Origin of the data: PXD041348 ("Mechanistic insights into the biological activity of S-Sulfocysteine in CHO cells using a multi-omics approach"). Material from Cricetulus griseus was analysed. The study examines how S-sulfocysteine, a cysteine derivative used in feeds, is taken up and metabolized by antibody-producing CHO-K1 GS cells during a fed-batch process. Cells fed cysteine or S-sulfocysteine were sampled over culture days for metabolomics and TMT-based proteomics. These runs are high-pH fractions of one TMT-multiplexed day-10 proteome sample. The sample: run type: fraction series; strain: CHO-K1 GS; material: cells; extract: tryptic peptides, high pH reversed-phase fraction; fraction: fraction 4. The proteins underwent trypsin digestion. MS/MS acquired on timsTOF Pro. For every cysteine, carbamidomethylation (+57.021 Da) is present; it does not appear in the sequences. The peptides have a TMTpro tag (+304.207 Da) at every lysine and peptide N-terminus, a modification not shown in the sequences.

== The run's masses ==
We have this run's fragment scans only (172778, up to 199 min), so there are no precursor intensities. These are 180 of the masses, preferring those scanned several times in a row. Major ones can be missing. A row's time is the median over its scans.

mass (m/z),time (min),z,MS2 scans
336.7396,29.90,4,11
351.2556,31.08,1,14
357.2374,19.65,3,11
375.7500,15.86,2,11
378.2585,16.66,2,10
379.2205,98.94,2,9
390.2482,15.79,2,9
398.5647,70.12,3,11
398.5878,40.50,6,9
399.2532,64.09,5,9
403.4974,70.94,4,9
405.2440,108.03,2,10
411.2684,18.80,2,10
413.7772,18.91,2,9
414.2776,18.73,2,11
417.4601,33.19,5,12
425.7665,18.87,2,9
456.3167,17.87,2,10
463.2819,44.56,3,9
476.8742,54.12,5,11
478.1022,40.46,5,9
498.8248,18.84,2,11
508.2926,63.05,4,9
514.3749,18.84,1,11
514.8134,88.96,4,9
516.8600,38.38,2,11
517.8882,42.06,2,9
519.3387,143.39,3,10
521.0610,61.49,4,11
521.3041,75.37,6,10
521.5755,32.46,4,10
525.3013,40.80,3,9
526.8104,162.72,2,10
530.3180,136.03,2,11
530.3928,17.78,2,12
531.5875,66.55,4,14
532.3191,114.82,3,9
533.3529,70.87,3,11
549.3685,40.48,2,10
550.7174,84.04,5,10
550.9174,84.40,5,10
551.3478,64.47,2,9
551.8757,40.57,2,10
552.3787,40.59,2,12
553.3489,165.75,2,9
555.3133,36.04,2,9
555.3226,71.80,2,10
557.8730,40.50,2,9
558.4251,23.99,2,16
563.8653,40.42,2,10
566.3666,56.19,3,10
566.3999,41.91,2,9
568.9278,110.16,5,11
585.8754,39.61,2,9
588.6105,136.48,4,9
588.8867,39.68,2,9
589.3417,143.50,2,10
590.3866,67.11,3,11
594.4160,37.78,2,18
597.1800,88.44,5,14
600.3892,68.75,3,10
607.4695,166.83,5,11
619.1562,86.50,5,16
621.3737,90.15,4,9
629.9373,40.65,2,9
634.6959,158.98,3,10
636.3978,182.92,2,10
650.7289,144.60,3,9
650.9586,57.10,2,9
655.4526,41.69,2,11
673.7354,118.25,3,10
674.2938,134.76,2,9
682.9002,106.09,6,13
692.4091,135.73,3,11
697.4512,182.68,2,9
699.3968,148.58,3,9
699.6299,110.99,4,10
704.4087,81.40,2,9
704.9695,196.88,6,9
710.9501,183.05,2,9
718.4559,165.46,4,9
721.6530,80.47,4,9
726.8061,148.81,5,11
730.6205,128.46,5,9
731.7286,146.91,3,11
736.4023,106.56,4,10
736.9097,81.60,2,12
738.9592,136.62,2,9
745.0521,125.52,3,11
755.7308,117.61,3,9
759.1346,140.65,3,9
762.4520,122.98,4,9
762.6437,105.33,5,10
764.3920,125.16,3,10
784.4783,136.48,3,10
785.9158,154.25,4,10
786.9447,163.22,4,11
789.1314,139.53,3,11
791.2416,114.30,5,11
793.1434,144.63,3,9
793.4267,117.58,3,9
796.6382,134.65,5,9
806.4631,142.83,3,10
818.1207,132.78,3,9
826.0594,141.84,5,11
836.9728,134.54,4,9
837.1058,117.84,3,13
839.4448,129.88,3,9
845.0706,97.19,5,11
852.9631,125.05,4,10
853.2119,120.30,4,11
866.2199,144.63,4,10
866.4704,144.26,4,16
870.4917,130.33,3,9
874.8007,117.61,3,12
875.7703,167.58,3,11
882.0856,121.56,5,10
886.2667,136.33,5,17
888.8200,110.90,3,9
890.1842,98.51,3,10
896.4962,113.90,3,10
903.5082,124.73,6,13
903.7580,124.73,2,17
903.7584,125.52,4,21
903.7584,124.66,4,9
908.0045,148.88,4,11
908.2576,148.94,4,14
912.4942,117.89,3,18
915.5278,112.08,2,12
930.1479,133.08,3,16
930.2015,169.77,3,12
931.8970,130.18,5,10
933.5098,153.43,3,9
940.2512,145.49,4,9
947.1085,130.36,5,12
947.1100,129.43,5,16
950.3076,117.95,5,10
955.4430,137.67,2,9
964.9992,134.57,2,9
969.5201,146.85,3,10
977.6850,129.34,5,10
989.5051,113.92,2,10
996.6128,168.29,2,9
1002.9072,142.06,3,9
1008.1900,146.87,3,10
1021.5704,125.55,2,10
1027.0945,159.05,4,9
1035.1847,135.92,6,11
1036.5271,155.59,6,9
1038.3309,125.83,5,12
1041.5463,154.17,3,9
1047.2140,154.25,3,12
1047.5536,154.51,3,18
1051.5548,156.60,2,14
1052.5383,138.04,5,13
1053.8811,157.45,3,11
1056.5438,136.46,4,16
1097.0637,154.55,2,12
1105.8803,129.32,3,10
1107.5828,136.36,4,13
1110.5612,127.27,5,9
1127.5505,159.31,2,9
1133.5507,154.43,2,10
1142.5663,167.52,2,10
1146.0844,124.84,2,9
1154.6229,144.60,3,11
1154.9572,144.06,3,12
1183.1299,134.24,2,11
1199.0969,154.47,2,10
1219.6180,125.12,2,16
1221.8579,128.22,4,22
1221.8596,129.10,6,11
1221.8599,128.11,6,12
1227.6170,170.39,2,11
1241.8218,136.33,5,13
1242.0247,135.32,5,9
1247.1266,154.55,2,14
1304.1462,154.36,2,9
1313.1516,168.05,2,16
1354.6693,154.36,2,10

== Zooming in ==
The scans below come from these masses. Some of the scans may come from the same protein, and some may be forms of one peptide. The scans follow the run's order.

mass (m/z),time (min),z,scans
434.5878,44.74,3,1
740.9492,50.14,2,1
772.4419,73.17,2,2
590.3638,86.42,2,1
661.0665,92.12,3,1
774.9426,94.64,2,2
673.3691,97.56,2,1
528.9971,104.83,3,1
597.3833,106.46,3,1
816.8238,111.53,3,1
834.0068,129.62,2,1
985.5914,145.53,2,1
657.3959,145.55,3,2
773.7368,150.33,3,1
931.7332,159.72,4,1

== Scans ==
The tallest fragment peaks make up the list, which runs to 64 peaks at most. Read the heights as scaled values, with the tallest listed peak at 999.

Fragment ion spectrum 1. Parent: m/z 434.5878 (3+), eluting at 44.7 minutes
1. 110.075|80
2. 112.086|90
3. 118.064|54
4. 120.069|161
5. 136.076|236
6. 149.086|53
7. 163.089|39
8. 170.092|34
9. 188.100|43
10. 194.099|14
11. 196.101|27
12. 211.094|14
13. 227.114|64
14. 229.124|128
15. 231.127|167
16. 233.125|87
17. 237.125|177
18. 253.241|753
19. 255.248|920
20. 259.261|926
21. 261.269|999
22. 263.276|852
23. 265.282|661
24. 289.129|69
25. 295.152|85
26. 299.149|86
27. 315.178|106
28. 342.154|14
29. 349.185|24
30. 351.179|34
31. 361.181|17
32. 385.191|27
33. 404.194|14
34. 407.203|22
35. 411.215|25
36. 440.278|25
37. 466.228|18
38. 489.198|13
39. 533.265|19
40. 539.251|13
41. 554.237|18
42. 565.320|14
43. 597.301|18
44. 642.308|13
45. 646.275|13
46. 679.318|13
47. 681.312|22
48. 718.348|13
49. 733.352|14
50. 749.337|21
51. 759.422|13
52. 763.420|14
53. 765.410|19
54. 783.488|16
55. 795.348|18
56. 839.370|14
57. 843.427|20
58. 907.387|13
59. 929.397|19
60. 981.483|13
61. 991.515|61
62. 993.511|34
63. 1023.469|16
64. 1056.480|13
Fragment annotation: no ion series assigned
Leading candidate: not identified

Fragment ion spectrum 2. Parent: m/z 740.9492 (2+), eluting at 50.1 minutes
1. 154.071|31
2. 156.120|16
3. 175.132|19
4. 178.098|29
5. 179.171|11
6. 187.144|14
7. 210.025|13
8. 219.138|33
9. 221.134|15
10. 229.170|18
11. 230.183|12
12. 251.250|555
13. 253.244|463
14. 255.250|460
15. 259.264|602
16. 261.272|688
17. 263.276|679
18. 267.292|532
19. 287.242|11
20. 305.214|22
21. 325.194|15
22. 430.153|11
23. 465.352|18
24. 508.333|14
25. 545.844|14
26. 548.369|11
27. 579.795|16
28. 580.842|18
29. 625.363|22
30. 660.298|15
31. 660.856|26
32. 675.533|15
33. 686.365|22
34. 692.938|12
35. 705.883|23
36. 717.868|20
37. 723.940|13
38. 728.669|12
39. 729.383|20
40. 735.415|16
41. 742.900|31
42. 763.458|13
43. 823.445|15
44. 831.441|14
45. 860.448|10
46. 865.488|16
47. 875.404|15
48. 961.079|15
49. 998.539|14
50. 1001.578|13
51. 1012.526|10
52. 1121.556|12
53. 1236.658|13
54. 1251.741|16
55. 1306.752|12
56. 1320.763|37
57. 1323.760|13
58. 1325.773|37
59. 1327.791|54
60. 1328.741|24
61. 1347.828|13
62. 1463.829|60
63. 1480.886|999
Fragment annotation: no ion series assigned
Leading candidate: unknown

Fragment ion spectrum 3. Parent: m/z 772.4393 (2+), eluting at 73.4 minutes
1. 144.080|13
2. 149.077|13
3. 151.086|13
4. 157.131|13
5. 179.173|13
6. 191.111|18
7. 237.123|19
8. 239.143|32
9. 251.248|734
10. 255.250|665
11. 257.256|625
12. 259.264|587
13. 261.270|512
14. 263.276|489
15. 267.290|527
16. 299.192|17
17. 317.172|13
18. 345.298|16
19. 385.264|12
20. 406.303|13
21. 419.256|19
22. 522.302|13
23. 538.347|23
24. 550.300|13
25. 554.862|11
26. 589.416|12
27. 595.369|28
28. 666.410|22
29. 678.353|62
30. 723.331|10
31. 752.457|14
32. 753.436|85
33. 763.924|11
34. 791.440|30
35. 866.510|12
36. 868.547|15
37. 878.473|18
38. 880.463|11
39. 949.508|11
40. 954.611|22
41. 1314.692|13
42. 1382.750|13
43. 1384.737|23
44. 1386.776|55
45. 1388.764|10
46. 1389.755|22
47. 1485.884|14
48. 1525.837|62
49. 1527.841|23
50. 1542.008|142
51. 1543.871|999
Fragment annotation: 419.256 b1+, 522.302 a2+, 538.347 y2+, 550.300 b2+, 595.369 y3+, 666.410 y4+, 678.353 b3+, 753.436 y5+, 763.924 prec-NH3++, 791.440 b4+, 866.510 y6+, 878.473 b5+, 949.508 b6+, 1543.871 prec+
Leading candidate: NMQLSAGSK
Match confidence: strong
Source protein: Pre-mRNA-splicing factor SPF27 (Bcas2, A0A061IM09)

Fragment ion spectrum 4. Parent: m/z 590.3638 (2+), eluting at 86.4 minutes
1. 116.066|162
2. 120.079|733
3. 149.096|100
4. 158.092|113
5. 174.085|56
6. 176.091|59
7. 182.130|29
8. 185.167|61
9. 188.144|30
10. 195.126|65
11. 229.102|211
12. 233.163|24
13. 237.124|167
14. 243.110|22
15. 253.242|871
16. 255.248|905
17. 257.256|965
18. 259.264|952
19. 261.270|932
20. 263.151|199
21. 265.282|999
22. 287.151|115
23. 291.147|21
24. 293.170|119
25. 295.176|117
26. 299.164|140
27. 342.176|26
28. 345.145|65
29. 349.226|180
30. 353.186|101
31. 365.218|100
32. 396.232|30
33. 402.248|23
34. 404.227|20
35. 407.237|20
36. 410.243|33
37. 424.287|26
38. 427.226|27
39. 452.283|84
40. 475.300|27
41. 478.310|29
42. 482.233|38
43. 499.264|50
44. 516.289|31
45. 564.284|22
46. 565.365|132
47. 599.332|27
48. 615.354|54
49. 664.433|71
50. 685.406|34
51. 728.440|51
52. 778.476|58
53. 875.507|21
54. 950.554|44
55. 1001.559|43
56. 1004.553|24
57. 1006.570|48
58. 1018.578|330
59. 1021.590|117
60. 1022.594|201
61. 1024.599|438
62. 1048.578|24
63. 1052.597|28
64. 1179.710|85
Fragment annotation: 120.079 imm(F), 158.092 y1-NH3+, 402.248 y3+, 424.287 a1+, 452.283 b1+, 499.264 y4-NH3+, 516.289 y4+, 565.365 b2+, 615.354 y5+, 664.433 b3+, 728.440 y6+, 778.476 b4+, 1179.710 prec+
Leading candidate: FIVNQVR
Match confidence: strong
Source protein: Rho GTPase-activating protein 18 (LOC103158731, A0A8C2LG22)

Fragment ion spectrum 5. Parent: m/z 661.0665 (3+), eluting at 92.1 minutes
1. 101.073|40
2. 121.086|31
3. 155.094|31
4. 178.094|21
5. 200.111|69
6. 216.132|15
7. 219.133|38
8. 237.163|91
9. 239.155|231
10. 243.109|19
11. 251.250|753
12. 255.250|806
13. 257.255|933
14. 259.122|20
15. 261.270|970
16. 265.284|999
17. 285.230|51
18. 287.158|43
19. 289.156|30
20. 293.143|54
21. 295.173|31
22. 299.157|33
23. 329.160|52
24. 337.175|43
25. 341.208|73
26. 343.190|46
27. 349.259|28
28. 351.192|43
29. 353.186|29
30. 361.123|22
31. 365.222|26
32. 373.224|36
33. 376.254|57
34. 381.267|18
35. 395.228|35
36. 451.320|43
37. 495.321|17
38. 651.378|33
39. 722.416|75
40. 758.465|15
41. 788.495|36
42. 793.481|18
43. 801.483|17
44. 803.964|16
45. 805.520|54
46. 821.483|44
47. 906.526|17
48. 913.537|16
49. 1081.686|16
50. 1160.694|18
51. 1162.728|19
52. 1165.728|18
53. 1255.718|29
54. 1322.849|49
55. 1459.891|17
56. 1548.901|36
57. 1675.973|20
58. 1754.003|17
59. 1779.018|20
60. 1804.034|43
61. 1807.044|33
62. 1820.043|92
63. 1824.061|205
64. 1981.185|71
Fragment annotation: 376.254 b1+, 451.320 y1+, 495.321 a2+, 651.378 b3+, 722.416 b4+, 788.495 y4-NH3+, 805.520 y4+, 821.483 b5+, 1255.718 b9-H2O+, 1981.185 prec+
Leading candidate: AFQAVQNLPTRK
Match confidence: strong
Source protein: Rho GTPase-activating protein 18 (LOC103158731, A0A8C2LG22)

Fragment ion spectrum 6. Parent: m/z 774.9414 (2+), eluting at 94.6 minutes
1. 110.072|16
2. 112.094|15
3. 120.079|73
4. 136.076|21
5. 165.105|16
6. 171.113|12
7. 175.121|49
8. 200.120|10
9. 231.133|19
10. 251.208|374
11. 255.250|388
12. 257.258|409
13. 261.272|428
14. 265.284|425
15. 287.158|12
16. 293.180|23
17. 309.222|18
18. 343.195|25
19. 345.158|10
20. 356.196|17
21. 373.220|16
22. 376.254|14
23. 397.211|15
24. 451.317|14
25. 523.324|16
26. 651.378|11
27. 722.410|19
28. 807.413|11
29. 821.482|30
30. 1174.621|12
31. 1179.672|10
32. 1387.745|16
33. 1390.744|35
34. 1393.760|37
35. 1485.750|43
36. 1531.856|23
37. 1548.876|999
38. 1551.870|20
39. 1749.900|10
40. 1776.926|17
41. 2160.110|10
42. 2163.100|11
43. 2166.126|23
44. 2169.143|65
Against scan 5, this peptide measures about 432.31 Da lighter. Shared peaks include scan 5's b1+, b3+, b4+ and b5+. Moved by the same mass: that scan's y4+ to 373.220 (y3+ here).
Fragment annotation: 120.079 imm(F), 175.121 y1+, 356.196 y3-NH3+, 373.220 y3+, 376.254 b1+, 523.324 b2+, 651.378 b3+, 722.410 b4+, 821.482 b5+, 1548.876 prec+
Leading candidate: AFQAVQNLPTR
Match confidence: strong
Source protein: Rho GTPase-activating protein 18 (LOC103158731, A0A8C2LG22)

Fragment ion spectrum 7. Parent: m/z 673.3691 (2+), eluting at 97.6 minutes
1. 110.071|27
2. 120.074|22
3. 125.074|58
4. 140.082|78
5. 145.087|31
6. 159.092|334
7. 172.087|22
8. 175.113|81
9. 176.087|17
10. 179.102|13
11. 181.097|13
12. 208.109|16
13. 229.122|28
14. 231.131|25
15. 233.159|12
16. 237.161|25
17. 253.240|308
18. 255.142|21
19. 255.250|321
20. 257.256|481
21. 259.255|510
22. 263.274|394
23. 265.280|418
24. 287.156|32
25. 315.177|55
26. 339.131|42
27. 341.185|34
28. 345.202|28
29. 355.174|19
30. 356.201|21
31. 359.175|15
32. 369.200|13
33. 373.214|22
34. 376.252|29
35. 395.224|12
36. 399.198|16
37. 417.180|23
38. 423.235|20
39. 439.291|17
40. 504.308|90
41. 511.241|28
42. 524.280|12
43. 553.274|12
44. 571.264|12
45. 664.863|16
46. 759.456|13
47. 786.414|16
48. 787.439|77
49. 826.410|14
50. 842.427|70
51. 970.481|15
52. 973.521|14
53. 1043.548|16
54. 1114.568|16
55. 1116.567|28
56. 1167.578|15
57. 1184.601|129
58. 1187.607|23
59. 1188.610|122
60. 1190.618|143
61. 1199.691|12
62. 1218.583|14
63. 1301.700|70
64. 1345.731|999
Fragment annotation: 159.092 imm(W), 255.142 y2-NH3+, 373.214 y3+, 376.252 b1+, 504.308 b2+, 664.863 prec-NH3++, 787.439 b4+, 842.427 y6+, 970.481 y7+, 973.521 b5+, 1345.731 prec+
Leading candidate: AQPWWTPR
Match confidence: strong
Source protein: Aspartyl/asparaginyl beta-hydroxylase (Asph, A0A8C2MVD9)

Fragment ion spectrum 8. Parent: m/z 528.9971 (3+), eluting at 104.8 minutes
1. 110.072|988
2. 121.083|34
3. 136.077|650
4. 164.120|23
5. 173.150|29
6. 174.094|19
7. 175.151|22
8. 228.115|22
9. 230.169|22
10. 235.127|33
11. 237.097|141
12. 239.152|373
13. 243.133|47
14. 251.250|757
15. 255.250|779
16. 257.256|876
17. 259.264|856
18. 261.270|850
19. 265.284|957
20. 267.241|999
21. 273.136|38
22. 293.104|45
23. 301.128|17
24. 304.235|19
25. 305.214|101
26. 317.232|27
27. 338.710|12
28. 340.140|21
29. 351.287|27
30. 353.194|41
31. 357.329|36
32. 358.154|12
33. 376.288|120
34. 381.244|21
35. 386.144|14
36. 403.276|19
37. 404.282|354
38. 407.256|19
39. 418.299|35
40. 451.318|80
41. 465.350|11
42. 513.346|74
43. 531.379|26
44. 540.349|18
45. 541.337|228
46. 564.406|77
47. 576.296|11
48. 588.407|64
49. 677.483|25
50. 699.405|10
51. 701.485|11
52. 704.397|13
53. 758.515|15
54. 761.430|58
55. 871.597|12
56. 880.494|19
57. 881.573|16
Fragment annotation: 110.072 imm(H), 136.077 imm(Y), 305.214 whole tag, 376.288 a1+, 404.282 b1+, 451.318 y1+, 513.346 a2+, 541.337 b2+, 564.406 y2+, 677.483 y3+, 704.397 b3+, 761.430 b4+, 881.573 y5+
Leading candidate: VHYGFILK
Match confidence: very strong
Source protein: Aspartyl/asparaginyl beta-hydroxylase (Asph, A0A8C2MVD9)

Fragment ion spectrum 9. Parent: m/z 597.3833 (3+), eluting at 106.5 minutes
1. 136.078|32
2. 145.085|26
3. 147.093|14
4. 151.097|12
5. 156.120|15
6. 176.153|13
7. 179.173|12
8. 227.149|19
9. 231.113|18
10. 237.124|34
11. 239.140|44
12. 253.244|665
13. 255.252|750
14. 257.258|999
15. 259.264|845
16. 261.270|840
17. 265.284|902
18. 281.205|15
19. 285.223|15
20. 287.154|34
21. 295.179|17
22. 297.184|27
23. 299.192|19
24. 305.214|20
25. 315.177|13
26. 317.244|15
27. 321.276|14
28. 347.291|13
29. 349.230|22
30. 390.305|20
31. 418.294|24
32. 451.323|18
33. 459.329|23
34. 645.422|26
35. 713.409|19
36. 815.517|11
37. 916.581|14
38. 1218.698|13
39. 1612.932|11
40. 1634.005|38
Fragment annotation: 305.214 whole tag, 390.305 a1+, 418.294 b1+, 451.323 y1+, 645.422 b3+, 713.409 y3+
Leading candidate: LLNKFDK
Match confidence: strong
Source protein: Aspartyl/asparaginyl beta-hydroxylase (Asph, A0A8C2MVD9)

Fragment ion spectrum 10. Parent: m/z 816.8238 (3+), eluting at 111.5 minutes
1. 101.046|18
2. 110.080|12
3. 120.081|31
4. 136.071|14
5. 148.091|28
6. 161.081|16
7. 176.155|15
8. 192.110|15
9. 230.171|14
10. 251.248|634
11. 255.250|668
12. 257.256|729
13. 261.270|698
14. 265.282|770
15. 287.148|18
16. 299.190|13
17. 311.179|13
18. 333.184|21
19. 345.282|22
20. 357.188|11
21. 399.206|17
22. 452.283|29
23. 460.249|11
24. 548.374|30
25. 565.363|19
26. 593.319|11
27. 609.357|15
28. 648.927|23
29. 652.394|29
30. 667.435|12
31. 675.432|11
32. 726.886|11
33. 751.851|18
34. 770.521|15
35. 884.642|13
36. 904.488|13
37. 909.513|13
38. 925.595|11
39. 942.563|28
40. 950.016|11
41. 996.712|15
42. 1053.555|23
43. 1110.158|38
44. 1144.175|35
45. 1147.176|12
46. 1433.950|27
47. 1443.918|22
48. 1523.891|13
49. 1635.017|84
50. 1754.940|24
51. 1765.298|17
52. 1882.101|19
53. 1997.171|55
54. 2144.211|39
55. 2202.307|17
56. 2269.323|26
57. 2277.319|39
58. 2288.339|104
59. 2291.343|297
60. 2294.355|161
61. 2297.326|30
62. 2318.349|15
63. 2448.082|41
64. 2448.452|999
Fragment annotation: 120.081 imm(F), 452.283 b1+, 565.363 b2+, 648.927 y6++, 652.394 b3+, 909.513 b5+, 942.563 y12++, 996.712 y3+, 1053.555 b7+, 1997.171 y13+, 2448.452 prec+
Leading candidate: FLSQESGVAQTLKK
Match confidence: strong
Source protein: Rho GTPase-activating protein 18 (LOC103158731, A0A8C2LG22)

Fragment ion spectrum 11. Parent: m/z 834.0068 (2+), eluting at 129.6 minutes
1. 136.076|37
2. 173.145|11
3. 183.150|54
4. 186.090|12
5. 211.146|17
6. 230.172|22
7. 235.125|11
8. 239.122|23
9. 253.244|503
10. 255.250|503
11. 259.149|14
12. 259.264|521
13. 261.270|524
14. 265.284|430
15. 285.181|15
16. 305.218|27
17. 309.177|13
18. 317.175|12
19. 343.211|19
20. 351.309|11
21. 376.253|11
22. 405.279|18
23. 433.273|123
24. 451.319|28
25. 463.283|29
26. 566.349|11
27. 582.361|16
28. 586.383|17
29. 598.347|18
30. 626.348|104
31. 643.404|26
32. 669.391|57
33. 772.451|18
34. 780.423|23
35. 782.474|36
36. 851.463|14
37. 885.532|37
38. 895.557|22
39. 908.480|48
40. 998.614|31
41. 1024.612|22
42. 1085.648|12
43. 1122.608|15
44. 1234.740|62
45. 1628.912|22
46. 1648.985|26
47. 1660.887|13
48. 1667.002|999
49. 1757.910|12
Fragment annotation: 405.279 a1+, 433.273 b1+, 451.319 y1+, 582.361 y2+, 643.404 b3+, 669.391 y3+, 772.451 b4+, 782.474 y4+, 885.532 b5+, 895.557 y5+, 998.614 b6+, 1024.612 y6+, 1085.648 b7+, 1234.740 y8+, 1667.002 prec+
Leading candidate: QPIELLSMK
Match confidence: strong
Source protein: Pre-mRNA-splicing factor SPF27 (Bcas2, A0A061IM09)

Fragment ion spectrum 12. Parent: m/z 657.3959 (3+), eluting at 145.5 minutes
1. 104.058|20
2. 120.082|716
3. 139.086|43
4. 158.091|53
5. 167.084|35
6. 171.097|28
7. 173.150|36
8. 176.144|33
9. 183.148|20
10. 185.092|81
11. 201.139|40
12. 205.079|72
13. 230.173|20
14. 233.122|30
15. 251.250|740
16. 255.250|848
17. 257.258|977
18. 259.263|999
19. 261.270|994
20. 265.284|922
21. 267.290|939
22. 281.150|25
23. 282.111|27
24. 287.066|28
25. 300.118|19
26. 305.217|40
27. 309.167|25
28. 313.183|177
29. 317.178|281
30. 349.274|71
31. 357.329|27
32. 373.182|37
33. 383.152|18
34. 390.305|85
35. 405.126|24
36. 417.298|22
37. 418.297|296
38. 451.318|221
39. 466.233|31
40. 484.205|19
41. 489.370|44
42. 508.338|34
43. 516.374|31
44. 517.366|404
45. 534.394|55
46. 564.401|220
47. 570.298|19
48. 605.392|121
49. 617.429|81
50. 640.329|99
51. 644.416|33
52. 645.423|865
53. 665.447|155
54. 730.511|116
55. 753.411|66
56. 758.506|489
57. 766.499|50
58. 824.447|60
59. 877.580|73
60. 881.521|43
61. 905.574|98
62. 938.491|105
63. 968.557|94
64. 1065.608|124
Fragment annotation: 120.082 imm(F), 300.118 int(PSD), 390.305 a1+, 418.297 b1+, 451.318 y1+, 489.370 a2+, 517.366 b2+, 564.401 y2+, 617.429 a3+, 645.423 b3+, 665.447 y3+, 730.511 a4+, 758.506 b4+, 766.499 y4+, 877.580 a5+, 881.521 y5+, 905.574 b5+, 968.557 y6+, 1065.608 y7+
Leading candidate: LVQLFPSDTTLK
Match confidence: very strong
Source protein: Aspartyl/asparaginyl beta-hydroxylase (Asph, A0A8C2MVD9)
Likely co-fragmented peptide: YGDLANWMIPGK (3+, m/z 658.36): 508.338 y2+, 605.392 y3+, 753.411 b4+, 824.447 b5+, 938.491 b6+

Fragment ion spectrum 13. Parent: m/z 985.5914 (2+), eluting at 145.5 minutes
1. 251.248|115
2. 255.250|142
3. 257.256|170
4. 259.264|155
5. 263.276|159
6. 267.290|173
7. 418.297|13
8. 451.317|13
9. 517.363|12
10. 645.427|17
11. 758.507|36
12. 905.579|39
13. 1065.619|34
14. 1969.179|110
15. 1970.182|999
Same neutral mass as scan 12, at another charge and at about the same time. The peaks in common include scan 12's b1+, b2+, b3+, b4+, b5+, y1+ and y7+.
Fragment annotation: 418.297 b1+, 451.317 y1+, 517.363 b2+, 645.427 b3+, 758.507 b4+, 905.579 b5+, 1065.619 y7+, 1970.182 prec+
Leading candidate: LVQLFPSDTTLK
Match confidence: strong
Source protein: Aspartyl/asparaginyl beta-hydroxylase (Asph, A0A8C2MVD9)

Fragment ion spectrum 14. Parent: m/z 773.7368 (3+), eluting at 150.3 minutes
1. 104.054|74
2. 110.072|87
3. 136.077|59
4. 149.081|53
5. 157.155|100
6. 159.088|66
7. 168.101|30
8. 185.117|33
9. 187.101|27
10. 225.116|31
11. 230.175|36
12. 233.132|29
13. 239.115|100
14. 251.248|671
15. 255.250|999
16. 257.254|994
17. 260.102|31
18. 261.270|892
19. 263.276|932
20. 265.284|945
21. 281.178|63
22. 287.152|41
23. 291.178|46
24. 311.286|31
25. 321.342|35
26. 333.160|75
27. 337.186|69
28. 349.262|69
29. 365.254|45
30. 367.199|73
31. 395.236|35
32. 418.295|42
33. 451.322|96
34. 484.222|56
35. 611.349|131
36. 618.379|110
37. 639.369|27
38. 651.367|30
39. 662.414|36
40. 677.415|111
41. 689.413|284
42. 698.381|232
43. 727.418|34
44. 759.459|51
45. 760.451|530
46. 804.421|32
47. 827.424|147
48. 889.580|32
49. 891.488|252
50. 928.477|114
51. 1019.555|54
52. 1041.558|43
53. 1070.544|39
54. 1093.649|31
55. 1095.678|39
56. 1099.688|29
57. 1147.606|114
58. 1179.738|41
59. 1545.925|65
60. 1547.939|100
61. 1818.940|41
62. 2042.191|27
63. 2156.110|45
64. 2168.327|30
Fragment annotation: 104.054 imm(M), 451.322 y1+, 611.349 y2+, 618.379 b3+, 689.413 b4+, 698.381 y3+, 760.451 b5+, 827.424 y4+, 891.488 b6+, 928.477 y5+, 1019.555 b7+, 1041.558 y6+, 1147.606 b8+
Leading candidate: EIAAAMQQMLTESCK
Match confidence: very strong
Source protein: E3 ubiquitin-protein ligase LRSAM1 (Lrsam1, A0A9J7G864)

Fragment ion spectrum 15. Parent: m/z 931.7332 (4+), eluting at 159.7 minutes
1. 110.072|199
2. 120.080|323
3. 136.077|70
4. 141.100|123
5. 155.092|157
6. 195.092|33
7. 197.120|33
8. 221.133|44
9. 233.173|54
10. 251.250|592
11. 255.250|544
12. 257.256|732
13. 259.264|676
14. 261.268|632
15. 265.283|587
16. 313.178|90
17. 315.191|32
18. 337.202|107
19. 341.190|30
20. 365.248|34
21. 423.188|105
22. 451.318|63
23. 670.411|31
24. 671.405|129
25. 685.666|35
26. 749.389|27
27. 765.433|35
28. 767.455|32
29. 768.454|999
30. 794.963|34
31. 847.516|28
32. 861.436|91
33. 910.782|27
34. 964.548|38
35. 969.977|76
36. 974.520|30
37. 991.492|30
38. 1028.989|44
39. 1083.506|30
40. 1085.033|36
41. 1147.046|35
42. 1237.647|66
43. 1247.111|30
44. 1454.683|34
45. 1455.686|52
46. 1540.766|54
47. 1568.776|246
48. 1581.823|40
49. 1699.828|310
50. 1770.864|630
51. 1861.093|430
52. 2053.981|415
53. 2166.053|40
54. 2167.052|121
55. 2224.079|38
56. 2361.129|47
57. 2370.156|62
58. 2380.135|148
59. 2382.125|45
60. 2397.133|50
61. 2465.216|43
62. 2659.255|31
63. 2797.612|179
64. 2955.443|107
Fragment annotation: 110.072 imm(H), 120.080 imm(F), 136.077 imm(Y), 451.318 y1+, 671.405 y3+, 768.454 y4+, 861.436 b6+, 969.977 b16++, 974.520 b7+, 1147.046 b20-H2O++, 1247.111 b22-H2O++, 1455.686 b11+, 1568.776 b12+, 1699.828 b13+, 1770.864 b14+, 2053.981 b17+, 2167.052 b18+, 2224.079 b19+, 2380.135 b21-H2O+
Leading candidate: QQGAGDLCPSHLMAPADLGSSLFANIPGYK
Match confidence: strong
Source protein: Ubiquitin-like modifier-activating enzyme ATG7 (LOC100754902, A0A8C2MDS4)

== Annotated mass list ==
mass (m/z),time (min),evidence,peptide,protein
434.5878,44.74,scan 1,not assigned,-
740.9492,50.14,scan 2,not assigned,-
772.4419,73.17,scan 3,NMQLSAGSK,Bcas2
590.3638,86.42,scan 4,FIVNQVR,Rho GTPase-activating protein 18 (A0A8C2LG22)
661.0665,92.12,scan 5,AFQAVQNLPTRK,Rho GTPase-activating protein 18 (A0A8C2LG22)
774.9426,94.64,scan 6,AFQAVQNLPTR,Rho GTPase-activating protein 18 (A0A8C2LG22)
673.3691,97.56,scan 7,AQPWWTPR,Asph
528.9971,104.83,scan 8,VHYGFILK,Asph
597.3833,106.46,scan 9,LLNKFDK,Asph
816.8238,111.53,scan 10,FLSQESGVAQTLKK,Rho GTPase-activating protein 18 (A0A8C2LG22)
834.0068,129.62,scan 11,QPIELLSMK,Bcas2
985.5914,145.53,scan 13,LVQLFPSDTTLK,Asph
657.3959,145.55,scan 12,LVQLFPSDTTLK,Asph
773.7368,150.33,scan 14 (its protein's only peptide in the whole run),EIAAAMQQMLTESCK,Lrsam1 (rests on one peptide)
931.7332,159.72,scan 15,QQGAGDLCPSHLMAPADLGSSLFANIPGYK,Ubiquitin-like modifier-activating enzyme ATG7 (A0A8C2MDS4)

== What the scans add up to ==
- Scans 3 and 11: 2 peptides of Pre-mRNA-splicing factor SPF27 (Bcas2, A0A061IM09). These scans cover residues 77-85 and 169-177 of its 225 residues.
- Scans 4, 5, 6 and 10: 4 peptides of Rho GTPase-activating protein 18 (LOC103158731, A0A8C2LG22). These scans cover residues 425-436, 531-537 and 611-624 of its 666 residues.
- Scans 7, 8, 9, 12 and 13: 4 peptides of Aspartyl/asparaginyl beta-hydroxylase (Asph, A0A8C2MVD9). These scans cover residues 318-324, 431-442, 477-484 and 557-564 of its 743 residues.